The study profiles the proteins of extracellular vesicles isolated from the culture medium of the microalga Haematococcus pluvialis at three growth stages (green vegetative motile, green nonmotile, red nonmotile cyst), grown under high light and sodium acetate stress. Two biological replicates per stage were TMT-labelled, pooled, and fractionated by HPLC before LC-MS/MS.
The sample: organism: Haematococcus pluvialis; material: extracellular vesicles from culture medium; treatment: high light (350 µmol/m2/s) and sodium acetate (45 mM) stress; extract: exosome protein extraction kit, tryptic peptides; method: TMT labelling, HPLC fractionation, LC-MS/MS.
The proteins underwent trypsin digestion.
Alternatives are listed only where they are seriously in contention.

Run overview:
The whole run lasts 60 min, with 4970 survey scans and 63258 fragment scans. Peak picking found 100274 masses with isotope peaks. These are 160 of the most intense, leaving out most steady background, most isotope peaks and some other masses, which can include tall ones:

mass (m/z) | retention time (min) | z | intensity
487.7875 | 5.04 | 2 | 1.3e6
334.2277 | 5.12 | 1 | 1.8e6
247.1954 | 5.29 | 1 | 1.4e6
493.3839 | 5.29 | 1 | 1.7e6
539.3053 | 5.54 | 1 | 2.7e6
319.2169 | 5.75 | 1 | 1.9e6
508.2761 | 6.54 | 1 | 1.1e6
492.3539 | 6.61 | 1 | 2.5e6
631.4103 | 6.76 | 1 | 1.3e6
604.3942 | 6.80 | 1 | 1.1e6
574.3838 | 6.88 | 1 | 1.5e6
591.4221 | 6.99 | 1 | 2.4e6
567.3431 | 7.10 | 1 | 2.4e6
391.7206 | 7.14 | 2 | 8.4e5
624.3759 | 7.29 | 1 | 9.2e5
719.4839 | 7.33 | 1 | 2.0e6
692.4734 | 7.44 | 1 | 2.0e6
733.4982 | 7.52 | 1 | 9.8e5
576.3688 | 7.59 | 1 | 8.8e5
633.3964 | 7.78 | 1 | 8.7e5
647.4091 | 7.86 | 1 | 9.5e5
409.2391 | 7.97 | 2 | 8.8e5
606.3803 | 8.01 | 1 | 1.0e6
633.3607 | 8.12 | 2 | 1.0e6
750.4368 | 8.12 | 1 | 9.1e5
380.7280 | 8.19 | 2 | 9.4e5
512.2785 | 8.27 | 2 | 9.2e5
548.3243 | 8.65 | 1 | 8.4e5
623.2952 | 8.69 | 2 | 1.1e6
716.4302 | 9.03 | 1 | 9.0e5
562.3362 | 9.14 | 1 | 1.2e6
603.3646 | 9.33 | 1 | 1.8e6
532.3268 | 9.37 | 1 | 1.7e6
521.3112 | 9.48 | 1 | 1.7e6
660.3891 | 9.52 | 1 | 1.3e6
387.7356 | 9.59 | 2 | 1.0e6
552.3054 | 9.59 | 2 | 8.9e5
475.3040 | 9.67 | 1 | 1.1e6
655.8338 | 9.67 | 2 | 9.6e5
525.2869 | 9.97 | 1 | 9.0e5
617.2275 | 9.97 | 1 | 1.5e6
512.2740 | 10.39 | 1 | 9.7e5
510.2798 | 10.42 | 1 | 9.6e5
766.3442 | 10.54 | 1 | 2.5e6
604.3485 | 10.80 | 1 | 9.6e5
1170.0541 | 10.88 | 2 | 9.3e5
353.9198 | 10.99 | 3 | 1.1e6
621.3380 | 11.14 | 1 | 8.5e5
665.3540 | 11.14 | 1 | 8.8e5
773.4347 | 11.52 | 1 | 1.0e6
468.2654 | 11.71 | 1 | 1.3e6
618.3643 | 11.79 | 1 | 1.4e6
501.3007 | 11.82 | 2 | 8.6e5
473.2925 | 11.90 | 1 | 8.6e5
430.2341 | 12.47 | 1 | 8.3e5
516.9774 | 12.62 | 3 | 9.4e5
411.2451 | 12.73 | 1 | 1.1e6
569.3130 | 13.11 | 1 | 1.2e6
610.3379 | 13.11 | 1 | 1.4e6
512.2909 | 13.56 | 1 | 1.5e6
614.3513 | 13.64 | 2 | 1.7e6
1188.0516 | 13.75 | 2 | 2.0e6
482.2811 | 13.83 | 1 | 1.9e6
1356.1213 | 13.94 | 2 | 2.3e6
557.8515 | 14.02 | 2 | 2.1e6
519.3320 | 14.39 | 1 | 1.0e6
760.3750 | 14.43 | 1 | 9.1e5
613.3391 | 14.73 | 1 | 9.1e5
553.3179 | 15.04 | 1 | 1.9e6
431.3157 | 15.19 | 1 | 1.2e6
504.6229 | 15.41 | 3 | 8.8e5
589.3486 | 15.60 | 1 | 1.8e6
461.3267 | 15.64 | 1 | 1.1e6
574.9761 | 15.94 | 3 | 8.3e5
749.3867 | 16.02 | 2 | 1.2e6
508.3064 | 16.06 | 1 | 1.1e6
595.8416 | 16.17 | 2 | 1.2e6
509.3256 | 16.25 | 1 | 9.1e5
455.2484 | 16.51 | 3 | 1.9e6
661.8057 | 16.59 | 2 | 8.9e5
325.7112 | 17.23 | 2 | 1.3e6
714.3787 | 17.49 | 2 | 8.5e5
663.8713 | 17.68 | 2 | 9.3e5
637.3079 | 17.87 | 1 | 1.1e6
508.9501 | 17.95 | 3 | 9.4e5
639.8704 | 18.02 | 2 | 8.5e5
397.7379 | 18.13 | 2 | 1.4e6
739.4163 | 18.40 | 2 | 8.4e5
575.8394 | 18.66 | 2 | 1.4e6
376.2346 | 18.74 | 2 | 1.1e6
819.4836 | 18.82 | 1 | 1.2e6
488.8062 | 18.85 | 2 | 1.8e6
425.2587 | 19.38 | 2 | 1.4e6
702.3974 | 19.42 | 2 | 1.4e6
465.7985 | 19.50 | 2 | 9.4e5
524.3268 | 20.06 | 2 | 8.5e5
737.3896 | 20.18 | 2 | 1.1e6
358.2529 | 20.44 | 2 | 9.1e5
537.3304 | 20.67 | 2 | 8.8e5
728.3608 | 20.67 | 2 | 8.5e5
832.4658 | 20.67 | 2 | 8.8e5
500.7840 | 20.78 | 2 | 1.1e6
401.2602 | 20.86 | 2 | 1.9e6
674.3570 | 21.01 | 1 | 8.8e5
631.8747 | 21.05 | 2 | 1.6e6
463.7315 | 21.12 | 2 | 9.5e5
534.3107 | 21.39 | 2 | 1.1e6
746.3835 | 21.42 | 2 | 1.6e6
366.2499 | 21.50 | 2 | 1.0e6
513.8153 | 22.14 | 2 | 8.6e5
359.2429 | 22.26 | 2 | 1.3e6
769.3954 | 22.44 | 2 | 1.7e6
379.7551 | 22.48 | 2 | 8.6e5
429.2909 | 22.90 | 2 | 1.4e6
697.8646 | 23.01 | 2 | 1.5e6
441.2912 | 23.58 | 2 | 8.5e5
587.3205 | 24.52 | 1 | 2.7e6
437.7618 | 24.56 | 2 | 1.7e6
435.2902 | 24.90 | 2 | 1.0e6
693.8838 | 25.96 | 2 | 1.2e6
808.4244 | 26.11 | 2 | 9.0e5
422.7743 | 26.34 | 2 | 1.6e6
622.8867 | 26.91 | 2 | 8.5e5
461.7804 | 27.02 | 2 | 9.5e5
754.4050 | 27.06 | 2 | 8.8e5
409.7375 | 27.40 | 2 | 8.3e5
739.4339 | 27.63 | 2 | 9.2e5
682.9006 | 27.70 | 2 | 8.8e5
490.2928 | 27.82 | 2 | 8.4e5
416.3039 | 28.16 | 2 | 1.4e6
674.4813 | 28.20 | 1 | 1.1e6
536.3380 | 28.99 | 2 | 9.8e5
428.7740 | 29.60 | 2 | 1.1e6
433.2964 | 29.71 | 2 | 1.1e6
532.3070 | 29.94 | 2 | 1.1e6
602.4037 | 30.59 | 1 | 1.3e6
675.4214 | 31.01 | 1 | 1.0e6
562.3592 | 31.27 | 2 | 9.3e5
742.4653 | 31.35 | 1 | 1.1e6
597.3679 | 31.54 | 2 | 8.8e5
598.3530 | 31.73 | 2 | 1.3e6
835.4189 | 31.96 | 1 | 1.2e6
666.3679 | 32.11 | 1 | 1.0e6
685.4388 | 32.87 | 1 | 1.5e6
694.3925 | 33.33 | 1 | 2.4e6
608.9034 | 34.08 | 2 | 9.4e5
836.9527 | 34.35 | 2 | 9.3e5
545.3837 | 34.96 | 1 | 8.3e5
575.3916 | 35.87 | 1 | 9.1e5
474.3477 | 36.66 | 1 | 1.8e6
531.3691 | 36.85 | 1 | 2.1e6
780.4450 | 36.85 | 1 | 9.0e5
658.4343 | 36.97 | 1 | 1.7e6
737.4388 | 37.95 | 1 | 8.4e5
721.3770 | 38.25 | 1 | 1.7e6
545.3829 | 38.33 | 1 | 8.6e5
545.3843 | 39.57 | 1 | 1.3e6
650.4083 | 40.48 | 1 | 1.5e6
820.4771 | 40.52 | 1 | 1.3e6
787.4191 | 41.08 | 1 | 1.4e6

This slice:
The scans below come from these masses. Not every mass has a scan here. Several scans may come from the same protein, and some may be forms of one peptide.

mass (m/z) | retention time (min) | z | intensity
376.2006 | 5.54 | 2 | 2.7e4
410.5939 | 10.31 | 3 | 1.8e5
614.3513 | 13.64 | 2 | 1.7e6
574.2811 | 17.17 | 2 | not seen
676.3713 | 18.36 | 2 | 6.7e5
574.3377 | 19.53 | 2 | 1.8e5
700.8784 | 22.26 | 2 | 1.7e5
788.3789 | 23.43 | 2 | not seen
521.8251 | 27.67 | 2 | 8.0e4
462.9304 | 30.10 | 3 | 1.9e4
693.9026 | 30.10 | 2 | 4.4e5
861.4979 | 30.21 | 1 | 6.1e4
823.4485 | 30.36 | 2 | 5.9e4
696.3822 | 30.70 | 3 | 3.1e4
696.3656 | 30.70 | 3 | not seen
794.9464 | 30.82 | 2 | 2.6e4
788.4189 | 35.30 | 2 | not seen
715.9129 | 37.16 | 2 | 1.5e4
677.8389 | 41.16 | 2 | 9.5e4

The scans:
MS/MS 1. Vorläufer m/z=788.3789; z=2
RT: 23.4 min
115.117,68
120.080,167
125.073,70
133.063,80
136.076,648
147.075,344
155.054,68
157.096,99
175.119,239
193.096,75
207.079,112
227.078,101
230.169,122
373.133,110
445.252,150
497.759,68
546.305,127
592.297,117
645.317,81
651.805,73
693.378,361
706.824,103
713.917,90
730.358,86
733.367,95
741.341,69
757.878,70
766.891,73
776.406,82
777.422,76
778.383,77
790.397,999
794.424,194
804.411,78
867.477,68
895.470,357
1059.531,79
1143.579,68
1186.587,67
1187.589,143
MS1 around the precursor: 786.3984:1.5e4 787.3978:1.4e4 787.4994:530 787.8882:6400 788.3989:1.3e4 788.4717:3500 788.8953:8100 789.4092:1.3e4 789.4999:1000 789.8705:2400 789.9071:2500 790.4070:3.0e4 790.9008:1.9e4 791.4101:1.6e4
Peak annotations: immonium Y 136.08, b4 693.38, b6 895.47, y1 147.08, b5 794.42, immonium F 120.08, b2 445.25, b3 546.31, tag ion 230.17, y3-NH3 373.13, b5-H2O 776.41, a6 867.48, b8 1186.59
Candidate: (tmt)-SQTFTTYQDQQ, secure, 99%

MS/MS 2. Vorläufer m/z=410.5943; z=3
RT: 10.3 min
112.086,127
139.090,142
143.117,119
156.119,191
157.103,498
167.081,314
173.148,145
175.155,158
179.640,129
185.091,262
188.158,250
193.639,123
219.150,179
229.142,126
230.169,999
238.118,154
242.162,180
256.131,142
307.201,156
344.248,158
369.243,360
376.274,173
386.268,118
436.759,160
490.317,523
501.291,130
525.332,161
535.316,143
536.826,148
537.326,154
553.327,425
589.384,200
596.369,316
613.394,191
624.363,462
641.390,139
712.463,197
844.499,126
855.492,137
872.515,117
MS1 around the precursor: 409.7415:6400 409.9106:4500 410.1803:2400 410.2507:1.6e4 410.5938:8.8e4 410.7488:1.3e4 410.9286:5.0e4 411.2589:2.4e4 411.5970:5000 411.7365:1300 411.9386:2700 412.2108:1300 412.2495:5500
Peak annotations: tag ion 230.17, y2 490.32, b4-NH3 624.36, b3-NH3 553.33, y3 589.38, a4 613.39, b2^2 242.16, y1 376.27, b4 641.39, immonium R-NH3 112.09, y6 844.50, b1^2 193.64, b1 386.27
Candidate: (tmt)-RPSAVNK(tmt), secure, 98%

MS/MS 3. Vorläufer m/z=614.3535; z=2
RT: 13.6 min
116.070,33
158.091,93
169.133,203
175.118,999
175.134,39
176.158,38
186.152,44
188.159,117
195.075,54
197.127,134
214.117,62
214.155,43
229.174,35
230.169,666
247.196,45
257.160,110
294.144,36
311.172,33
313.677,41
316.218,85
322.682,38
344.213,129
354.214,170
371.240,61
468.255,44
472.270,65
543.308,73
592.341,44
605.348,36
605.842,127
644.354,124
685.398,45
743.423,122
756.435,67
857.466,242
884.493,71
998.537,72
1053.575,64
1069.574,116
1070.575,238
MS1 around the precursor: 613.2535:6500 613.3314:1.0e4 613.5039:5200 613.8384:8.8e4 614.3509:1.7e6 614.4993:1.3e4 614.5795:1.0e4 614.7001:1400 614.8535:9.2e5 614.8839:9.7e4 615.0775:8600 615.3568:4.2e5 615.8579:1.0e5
Peak annotations: y1 175.12, tag ion 230.17, b6 857.47, int. PV-CO 169.13, y3-NH3 354.21, int. PV 197.13, b1 344.21, precursor-NH3^2 605.84, b4 644.35, b5 743.42, y2-NH3 257.16, y1-NH3 158.09, a1 316.22, b3 543.31, y8 884.49, y7 756.44, b2 472.27, int. VN 214.12, y3 371.24, y6 685.40, y4-NH3 468.26, precursor-H2O^2 605.35, int. VNP 311.17
Candidate: (tmt)-NQATVNPVR, secure, 99%

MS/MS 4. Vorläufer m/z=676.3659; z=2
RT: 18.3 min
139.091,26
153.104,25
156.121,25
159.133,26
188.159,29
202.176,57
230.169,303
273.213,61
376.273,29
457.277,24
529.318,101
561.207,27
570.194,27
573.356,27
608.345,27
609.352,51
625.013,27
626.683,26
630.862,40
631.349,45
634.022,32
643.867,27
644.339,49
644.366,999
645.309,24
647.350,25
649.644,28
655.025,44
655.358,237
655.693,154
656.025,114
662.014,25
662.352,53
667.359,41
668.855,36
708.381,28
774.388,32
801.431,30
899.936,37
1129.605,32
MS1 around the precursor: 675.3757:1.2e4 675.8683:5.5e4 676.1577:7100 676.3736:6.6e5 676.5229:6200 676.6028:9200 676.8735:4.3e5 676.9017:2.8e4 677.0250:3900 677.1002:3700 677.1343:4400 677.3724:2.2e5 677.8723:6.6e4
Peak annotations: precursor-CH4SO^2 644.37, tag ion 230.17, b3 529.32, a1 273.21, b4 644.34, precursor-H2O^2 667.36, y1 376.27, y4 708.38, y3-CH4SO 573.36
Candidate: (tmt)-ALDDANM(ox)K(tmt), probable, 90%

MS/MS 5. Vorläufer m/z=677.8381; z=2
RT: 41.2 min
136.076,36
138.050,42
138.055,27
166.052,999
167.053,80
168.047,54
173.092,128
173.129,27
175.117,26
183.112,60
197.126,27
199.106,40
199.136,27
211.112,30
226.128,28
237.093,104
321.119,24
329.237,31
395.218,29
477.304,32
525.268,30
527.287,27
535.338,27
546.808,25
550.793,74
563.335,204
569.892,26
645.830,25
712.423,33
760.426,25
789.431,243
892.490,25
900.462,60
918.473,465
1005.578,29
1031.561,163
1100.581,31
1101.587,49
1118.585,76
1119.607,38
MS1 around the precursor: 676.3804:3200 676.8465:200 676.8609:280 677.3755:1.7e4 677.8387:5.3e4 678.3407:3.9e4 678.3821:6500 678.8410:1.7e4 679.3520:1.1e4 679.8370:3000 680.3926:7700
Peak annotations: y1 166.05, b6 918.47, b5 789.43, b3 563.34, b7 1031.56, y2-CH4SO 173.09, y2 237.09, b8 1118.59, b6-H2O 900.46, b8-H2O 1100.58, b1 329.24, a3 535.34
Candidate: (tmt)-VFSPEEISAM(ox), secure, 99%

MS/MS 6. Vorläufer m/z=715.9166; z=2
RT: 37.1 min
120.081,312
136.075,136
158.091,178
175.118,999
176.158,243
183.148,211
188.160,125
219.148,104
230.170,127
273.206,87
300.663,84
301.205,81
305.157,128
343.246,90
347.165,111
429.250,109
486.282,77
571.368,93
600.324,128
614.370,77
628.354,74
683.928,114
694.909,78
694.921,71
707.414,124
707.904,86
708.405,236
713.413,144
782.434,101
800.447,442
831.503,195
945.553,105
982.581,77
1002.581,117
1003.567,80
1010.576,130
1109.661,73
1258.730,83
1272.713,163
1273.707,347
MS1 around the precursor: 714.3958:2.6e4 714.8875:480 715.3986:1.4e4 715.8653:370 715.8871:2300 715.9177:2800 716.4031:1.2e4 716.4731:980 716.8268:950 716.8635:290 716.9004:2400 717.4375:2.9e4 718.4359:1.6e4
Peak annotations: y1 175.12, b6 800.45, immonium F 120.08, y7 831.50, y1-NH3 158.09, b5 713.41, b8 1010.58, y2-NH3 305.16, b4 600.32, tag ion 230.17, precursor-NH3^2 707.41, y9 1002.58, y8 945.55, b6-H2O 782.43, b1 301.21, y5-NH3 614.37, a8 982.58, b3 486.28, b9 1109.66
Candidate: (tmt)-AQGNLSPIVFR, secure, 99%

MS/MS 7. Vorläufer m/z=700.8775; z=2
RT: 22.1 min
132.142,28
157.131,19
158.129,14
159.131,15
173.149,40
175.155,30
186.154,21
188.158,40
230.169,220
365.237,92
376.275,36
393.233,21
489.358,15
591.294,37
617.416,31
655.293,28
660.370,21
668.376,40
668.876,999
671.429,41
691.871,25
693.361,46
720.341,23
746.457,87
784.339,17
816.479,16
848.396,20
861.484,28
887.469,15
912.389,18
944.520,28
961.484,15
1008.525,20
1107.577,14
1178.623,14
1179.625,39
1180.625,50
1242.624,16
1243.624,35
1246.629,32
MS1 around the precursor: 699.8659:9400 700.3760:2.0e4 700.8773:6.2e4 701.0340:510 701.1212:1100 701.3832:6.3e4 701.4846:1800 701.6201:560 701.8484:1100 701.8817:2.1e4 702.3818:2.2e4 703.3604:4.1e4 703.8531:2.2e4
Peak annotations: precursor-CH4SO^2 668.88, tag ion 230.17, a1 365.24, y4 746.46, b3-CH4SO 591.29, y1 376.28, y3 617.42, y5 861.48, b3 655.29, y6-CH4SO 944.52, precursor-H2O^2 691.87, b4-CH4SO 720.34, b1 393.23, b5-CH4SO 848.40, y6 1008.53, b5 912.39, b4 784.34, y2 489.36, b6-CH4SO 961.48
Candidate: (tmt)-YM(ox)DEQLK(tmt), secure, 99%

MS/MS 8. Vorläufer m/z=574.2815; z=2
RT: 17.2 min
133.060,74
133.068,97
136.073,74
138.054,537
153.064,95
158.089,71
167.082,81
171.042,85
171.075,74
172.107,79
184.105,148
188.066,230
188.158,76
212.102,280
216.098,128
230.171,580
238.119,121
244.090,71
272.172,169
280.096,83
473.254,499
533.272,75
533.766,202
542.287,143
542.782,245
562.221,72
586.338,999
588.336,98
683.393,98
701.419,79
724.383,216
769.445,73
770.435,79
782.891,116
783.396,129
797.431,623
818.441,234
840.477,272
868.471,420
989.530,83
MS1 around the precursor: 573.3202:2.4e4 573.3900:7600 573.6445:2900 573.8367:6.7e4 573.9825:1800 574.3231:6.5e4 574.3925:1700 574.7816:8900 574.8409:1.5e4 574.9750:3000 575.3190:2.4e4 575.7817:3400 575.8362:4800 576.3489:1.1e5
Peak annotations: b3 586.34, b5 797.43, tag ion 230.17, b2 473.25, b6 868.47, a6 840.48, precursor-CH4SO^2 542.29, y2-CH4SO 216.10, b4 683.39, y2 280.10, y1 133.06, y5 562.22
Candidate: (tmt)-QDLPNAM(ox)N, secure, 99%

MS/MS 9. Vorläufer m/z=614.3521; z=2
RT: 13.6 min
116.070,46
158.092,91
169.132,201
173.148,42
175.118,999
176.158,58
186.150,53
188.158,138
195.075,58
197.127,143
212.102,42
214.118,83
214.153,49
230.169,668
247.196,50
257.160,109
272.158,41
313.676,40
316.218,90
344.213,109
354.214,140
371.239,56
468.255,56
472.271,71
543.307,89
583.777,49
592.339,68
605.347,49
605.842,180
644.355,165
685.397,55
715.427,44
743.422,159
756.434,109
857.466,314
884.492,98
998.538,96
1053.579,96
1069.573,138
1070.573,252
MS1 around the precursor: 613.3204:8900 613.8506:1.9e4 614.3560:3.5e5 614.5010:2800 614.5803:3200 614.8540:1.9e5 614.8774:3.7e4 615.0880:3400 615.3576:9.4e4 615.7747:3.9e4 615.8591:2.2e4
The same precursor as scan 3 and at about the same time. The peaks in common include scan 3's b4, b5, b6, y1, y3, y6, y7 and y8.
Peak annotations: y1 175.12, tag ion 230.17, b6 857.47, int. PV-CO 169.13, precursor-NH3^2 605.84, b4 644.36, b5 743.42, int. PV 197.13, y3-NH3 354.21, y2-NH3 257.16, b1 344.21, y7 756.43, y8 884.49, b8 1053.58, y1-NH3 158.09, a1 316.22, b3 543.31, int. VN 214.12, b2 472.27, y3 371.24, y4-NH3 468.26, y6 685.40, precursor-H2O^2 605.35, a5 715.43, int. NP 212.10, int. ATV 272.16
Candidate: (tmt)-NQATVNPVR, secure, 99%

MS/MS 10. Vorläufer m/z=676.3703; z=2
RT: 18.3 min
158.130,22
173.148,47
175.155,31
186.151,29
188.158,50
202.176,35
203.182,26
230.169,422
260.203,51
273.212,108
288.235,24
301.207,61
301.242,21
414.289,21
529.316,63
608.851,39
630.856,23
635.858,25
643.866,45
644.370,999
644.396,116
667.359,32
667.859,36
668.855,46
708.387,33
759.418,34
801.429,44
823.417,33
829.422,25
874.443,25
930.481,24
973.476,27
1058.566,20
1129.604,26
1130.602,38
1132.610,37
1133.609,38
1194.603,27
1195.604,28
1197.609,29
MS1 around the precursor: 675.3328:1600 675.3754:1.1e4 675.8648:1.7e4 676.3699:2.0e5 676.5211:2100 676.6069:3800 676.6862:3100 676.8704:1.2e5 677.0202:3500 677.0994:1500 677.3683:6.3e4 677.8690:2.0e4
Peak annotations: precursor-CH4SO^2 644.37, tag ion 230.17, a1 273.21, b3 529.32, b1 301.21, a6 801.43, precursor-NH3^2 667.86, y5-CH4SO 759.42, y5 823.42, y4 708.39, precursor-H2O^2 667.36, b6 829.42, y6-CH4SO 874.44, b2 414.29
Candidate: (tmt)-ALDDANM(ox)K(tmt), probable, 90%

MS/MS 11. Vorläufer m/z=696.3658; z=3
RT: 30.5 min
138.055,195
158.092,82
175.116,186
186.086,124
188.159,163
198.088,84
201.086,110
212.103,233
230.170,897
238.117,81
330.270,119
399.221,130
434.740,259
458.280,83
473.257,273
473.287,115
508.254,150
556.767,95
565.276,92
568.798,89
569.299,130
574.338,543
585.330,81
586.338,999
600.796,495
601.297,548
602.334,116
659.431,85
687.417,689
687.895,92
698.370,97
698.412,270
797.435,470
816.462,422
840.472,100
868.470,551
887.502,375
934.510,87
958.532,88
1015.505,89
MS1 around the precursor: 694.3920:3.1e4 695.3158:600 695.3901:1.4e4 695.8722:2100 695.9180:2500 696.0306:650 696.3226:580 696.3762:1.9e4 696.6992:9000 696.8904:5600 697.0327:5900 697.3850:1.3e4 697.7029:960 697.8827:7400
Compared with scan 8, this peptide measures about 939.53 Da heavier. The peaks in common include scan 8's b2, b3, b5 and b6.
Peak annotations: b3 586.34, tag ion 230.17, y4 687.42, b6 868.47, y3 574.34, b5 797.44, y5 816.46, y6 887.50, b2 473.26, int. PN 212.10, int. NA 186.09, y2 473.29, int. AE 201.09, a6 840.47, b7 1015.51, y7 958.53, int. NA-CO 158.09
Candidate: (tmt)-QDLPNAM(ox)NAAEITD(-h2o)K(tmt), probable, 85%

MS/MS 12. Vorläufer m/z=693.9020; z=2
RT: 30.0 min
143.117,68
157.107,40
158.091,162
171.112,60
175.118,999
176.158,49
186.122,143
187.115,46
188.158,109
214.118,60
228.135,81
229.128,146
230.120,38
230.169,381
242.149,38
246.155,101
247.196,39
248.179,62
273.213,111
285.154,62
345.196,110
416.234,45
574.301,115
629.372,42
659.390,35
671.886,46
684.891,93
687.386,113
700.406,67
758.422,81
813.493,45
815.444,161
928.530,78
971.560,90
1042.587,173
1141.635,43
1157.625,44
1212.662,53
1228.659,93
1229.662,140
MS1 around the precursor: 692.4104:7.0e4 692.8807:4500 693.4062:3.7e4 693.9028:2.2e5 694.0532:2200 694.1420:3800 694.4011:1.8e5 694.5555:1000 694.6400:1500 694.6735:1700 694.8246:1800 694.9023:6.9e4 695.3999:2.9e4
Peak annotations: y1 175.12, tag ion 230.17, y1-NH3 158.09, b7 815.44, y2-NH3 229.13, int. NV-CO 186.12, b4 574.30, b5 687.39, b1 345.20, y2 246.16, precursor-H2O^2 684.89, y10 971.56, b6 758.42, int. LN 228.14, b8 928.53, int. GL-CO 143.12, y7 700.41, int. GLN 285.15, int. NV 214.12, int. GL 171.11, b11 1212.66, b2 416.23, y8 813.49, b10 1141.64, y6 629.37, y1-H2O 157.11, int. IAG 242.15, a5 659.39
Candidate: (tmt)-DAGTIAGLNVAR, secure, 99%

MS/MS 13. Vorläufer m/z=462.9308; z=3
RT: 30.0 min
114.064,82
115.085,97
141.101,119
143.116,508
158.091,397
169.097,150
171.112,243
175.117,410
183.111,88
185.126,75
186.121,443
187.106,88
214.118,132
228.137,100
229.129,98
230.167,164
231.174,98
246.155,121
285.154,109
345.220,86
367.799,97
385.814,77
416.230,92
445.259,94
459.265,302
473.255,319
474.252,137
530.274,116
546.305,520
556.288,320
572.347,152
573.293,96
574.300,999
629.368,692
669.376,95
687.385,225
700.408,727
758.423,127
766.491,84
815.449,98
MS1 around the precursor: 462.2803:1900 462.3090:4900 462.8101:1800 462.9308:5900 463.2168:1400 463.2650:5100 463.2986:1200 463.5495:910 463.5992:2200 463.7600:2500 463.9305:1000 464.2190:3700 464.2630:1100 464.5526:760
Same neutral mass as scan 12, at another charge and at about the same time. The peaks in common include scan 12's b4, b5, b6, b7, y1, y2, y6 and y7.
Peak annotations: b4 574.30, y7 700.41, y6 629.37, a4 546.31, int. GL-CO 143.12, int. NV-CO 186.12, y1 175.12, y1-NH3 158.09, b4-H2O 556.29, b3 473.26, y4 459.27, int. GL 171.11, b5 687.39, tag ion 230.17, y5 572.35, int. NV 214.12, b6 758.42, y2 246.16, int. GLN 285.15, y2-NH3 229.13, b7 815.45, b5-H2O 669.38, a3 445.26, b2 416.23, y3 345.22, int. IA 185.13
Candidate: (tmt)-DAGTIAGLNVAR, secure, 99%

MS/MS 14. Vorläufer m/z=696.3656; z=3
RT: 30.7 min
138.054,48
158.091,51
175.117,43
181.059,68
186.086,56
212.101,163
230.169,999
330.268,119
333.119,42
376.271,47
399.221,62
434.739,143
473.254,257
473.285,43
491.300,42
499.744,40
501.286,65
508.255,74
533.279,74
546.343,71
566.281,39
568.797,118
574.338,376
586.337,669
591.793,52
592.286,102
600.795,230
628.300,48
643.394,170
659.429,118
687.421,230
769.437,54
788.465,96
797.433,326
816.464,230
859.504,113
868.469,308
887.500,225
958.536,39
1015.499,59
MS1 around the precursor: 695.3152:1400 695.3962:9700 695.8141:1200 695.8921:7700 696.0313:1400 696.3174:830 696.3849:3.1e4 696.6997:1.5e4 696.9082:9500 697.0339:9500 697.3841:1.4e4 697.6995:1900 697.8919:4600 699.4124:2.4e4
Peak annotations: tag ion 230.17, b3 586.34, y3 574.34, b5 797.43, b6 868.47, b2 473.25, y4 687.42, y5 816.46, y6 887.50, int. PN 212.10, b7 1015.50, int. NA 186.09, a5 769.44, int. NA-CO 158.09, y1 376.27, y2 473.29, int. NAM(ox) 333.12, y7 958.54
Candidate: (tmt)-QDLPNAM(ox)NAAEITD(-h2o)K(tmt), uncertain, 50% / (tmt)-QDLPNAM(ox)NAAEIT(-h2o)DK(tmt), uncertain, 40%
Localization is not certain.

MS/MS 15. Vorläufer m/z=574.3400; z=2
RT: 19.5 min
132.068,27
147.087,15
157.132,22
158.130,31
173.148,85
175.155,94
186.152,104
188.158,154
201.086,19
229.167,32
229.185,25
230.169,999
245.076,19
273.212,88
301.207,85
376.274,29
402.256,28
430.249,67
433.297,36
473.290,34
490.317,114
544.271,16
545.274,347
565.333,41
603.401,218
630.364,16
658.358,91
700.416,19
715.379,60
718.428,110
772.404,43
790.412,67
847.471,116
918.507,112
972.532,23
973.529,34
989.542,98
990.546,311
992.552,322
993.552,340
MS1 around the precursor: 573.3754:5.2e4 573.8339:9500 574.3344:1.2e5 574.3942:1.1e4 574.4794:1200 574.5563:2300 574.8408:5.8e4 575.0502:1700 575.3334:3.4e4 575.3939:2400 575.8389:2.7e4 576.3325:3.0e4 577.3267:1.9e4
Peak annotations: tag ion 230.17, y6 847.47, y3 490.32, y5 718.43, b4 658.36, a1 273.21, b1 301.21, b2 430.25, b5 715.38, b6 772.40, precursor-H2O^2 565.33, y2 433.30, y3-NH3 473.29, y1 376.27, a2 402.26, y5-H2O 700.42, a4 630.36
Candidate: (tmt)-AEEVGGK(tmt), favoured, 70%

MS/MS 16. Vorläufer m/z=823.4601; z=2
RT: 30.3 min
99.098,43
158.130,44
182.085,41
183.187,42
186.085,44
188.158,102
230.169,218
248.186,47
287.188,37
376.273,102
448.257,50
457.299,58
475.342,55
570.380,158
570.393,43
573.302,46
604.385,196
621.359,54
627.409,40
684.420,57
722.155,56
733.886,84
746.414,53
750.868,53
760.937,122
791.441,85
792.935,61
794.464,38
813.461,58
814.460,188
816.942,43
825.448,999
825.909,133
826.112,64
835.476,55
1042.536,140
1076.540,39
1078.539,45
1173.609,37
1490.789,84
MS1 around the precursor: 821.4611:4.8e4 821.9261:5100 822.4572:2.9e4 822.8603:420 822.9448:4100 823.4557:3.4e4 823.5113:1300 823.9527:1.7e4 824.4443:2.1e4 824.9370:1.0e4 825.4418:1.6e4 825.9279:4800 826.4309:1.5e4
Peak annotations: tag ion 230.17, y3 604.39, precursor-H2O^2 814.46, b4 570.38, b10 1042.54, y1 376.27, b7 813.46, b3 457.30, b6 684.42, y2 475.34, b5 627.41, y9 1076.54, b1 287.19
Candidate: (tmt)-GGILGGEGGDEVK(tmt), secure, 99%

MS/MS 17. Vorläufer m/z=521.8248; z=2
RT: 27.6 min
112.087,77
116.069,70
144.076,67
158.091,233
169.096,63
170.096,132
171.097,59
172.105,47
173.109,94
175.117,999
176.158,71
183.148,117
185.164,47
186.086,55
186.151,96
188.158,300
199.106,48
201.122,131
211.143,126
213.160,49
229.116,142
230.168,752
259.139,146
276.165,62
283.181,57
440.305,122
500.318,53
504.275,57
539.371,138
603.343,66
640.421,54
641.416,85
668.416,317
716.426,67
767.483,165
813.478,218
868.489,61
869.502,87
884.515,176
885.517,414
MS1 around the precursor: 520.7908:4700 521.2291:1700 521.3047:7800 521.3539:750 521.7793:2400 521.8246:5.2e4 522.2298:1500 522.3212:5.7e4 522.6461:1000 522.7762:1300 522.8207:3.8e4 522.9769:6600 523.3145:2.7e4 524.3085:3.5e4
Peak annotations: y1 175.12, tag ion 230.17, b4 668.42, y1-NH3 158.09, b5 767.48, y2-NH3 259.14, b3 539.37, b2 440.31, immonium R-NH3 112.09, y6 716.43, y5 603.34, y2 276.17, y4 504.28, a4 640.42
Candidate: (tmt)-PLVEVTR, outside chance, 35% / (tmt)-PIVEVTR, outside chance, 35% / (tmt)-PIVVETR, outside chance, 30%

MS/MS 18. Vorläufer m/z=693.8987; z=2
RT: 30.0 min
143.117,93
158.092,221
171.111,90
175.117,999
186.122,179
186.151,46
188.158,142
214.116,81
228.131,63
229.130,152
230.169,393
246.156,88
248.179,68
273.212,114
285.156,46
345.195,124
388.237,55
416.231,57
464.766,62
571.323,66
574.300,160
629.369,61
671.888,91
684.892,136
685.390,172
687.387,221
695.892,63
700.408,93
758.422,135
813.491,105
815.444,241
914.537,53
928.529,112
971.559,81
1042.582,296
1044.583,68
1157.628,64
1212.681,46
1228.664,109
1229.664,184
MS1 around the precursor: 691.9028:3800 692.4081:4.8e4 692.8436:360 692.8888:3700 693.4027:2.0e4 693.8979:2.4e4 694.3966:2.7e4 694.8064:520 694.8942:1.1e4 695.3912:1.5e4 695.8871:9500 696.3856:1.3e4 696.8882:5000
The same precursor as scan 12 and at about the same time. The peaks in common include scan 12's b8, b11, y1, y2, y6, y7, y8 and y10.
Peak annotations: y1 175.12, tag ion 230.17, b9 1042.58, b7 815.44, b5 687.39, y1-NH3 158.09, int. NV-CO 186.12, precursor-NH3^2 685.39, b4 574.30, y2-NH3 229.13, precursor-H2O^2 684.89, b6 758.42, b1 345.20, b8 928.53, y8 813.49, y7 700.41, int. GL-CO 143.12, int. GL 171.11, y2 246.16, y10 971.56, int. NV 214.12, int. LN 228.13, y6 629.37, b2 416.23, a2 388.24, y9 914.54, b11 1212.68, int. GLN 285.16
Candidate: (tmt)-DAGTIAGLNVAR, secure, 99%

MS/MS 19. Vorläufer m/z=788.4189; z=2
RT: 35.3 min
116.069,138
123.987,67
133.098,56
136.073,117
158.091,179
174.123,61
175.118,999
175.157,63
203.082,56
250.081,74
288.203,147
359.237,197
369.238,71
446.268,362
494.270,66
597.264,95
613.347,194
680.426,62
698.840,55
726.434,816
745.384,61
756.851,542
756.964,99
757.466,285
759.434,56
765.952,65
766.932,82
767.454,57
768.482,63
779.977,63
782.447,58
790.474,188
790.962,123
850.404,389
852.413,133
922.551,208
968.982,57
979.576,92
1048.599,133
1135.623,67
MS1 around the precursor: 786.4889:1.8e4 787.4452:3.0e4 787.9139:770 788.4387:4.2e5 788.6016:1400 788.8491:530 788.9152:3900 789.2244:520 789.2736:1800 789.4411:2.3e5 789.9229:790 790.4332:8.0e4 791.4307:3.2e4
Peak annotations: y1 175.12, b5 726.43, y8 850.40, y4 446.27, b7 922.55, y3 359.24, b4 613.35, y1-NH3 158.09, y2 288.20, y5 597.26, b8 979.58
Candidate: (tmt)-TPANLPVGC(triox)SALR, probable, 90%

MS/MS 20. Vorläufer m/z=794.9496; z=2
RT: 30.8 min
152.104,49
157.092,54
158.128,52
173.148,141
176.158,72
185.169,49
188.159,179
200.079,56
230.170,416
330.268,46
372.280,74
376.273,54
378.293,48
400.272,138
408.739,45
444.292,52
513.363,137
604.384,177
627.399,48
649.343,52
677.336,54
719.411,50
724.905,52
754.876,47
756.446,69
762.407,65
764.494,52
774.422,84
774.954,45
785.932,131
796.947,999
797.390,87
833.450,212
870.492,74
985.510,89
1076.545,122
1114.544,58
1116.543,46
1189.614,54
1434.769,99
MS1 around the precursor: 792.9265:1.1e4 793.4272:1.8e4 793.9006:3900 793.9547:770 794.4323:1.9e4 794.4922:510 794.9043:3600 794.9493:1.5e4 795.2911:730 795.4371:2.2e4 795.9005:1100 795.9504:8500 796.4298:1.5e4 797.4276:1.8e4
Against scan 16, the neutral mass is about 57.02 Da lighter. Shared peaks include scan 16's y1, y3 and y9. Shifted by that mass: that scan's b3 to 400.27 (b2 here), b4 to 513.36 (b3 here), b6 to 627.40 (b5 here), b7 to 756.45 (b6 here), b10 to 985.51 (b9 here).
Peak annotations: tag ion 230.17, y6 833.45, y3 604.38, b2 400.27, b3 513.36, precursor-H2O^2 785.93, y9 1076.55, b9 985.51, b8 870.49, a2 372.28, b6 756.45, b10 1114.54, y1 376.27, y10 1189.61, y4 719.41, b5 627.40
Candidate: (tmt)-GILGGEGGDEVK(tmt), secure, 99%

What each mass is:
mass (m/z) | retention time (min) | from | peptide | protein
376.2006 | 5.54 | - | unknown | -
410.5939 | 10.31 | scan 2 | (tmt)-RPSAVNK(tmt) | V-type proton ATPase subunit H (A0A699YIU1)
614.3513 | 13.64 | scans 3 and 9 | (tmt)-NQATVNPVR | Luminal-binding protein 5 (A0A699Z0M2)
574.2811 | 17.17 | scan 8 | (tmt)-QDLPNAM(ox)N | ADP-ribosylation factor (A0A6A0AFJ3)
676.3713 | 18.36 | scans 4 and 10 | (tmt)-ALDDANM(ox)K(tmt) | Luminal-binding protein 5 (A0A699Z0M2)
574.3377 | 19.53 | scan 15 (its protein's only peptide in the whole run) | (tmt)-AEEVGGK(tmt) (uncertain) | DJ-1_PfpI domain-containing protein (A0A6A0AB42), if the peptide is right (rests on one peptide)
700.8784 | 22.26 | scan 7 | (tmt)-YM(ox)DEQLK(tmt) | V-type proton ATPase subunit H (A0A699YIU1)
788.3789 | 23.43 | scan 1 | (tmt)-SQTFTTYQDQQ | Luminal-binding protein 5 (A0A699Z0M2)
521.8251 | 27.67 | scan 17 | (tmt)-PLVEVTR (only a guess) | V-type proton ATPase subunit H (A0A699YIU1), if the peptide is right
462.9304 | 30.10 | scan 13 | (tmt)-DAGTIAGLNVAR | Luminal-binding protein 5 (A0A699Z0M2)
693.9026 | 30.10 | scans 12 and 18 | (tmt)-DAGTIAGLNVAR | Luminal-binding protein 5 (A0A699Z0M2)
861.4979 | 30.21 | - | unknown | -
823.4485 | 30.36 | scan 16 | (tmt)-GGILGGEGGDEVK(tmt) | Luminal-binding protein 5 (A0A699Z0M2)
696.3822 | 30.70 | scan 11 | (tmt)-QDLPNAM(ox)NAAEITD(-h2o)K(tmt) | ADP-ribosylation factor (A0A6A0AFJ3)
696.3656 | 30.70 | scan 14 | (tmt)-QDLPNAM(ox)NAAEITD(-h2o)K(tmt) (site uncertain) | ADP-ribosylation factor (A0A6A0AFJ3)
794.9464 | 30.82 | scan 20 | (tmt)-GILGGEGGDEVK(tmt) | Luminal-binding protein 5 (A0A699Z0M2)
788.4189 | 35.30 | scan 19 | (tmt)-TPANLPVGC(triox)SALR | Uncharacterized protein (A0A699YF05)
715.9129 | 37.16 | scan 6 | (tmt)-AQGNLSPIVFR | Uncharacterized protein (A0A699YF05)
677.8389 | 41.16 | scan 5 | (tmt)-VFSPEEISAM(ox) | Luminal-binding protein 5 (A0A699Z0M2)

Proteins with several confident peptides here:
- Scans 1, 3, 4, 5, 9, 10, 12, 13, 16, 18 and 20: 7 peptides of Luminal-binding protein 5 (HaLaN_03944, A0A699Z0M2, Haematococcus lacustris). These scans cover residues 112-120, 168-177, 215-226, 374-381, 431-443 and 479-489 of its 682 residues.
- Scans 2 and 7: 2 peptides of V-type proton ATPase subunit H (HaLaN_01477, A0A699YIU1, Haematococcus lacustris). These scans cover residues 104-110 and 251-257 of its 388 residues. Scan 17 may belong here too.
- Scans 6 and 19: 2 peptides of Uncharacterized protein (HaLaN_01035, A0A699YF05, Haematococcus lacustris). These scans cover residues 175-185 and 405-417 of its 585 residues.
- Scans 8, 11 and 14: 2 peptides of ADP-ribosylation factor (HaLaN_30459, A0A6A0AFJ3, Haematococcus lacustris). These scans cover residues 87-101 of its 203 residues.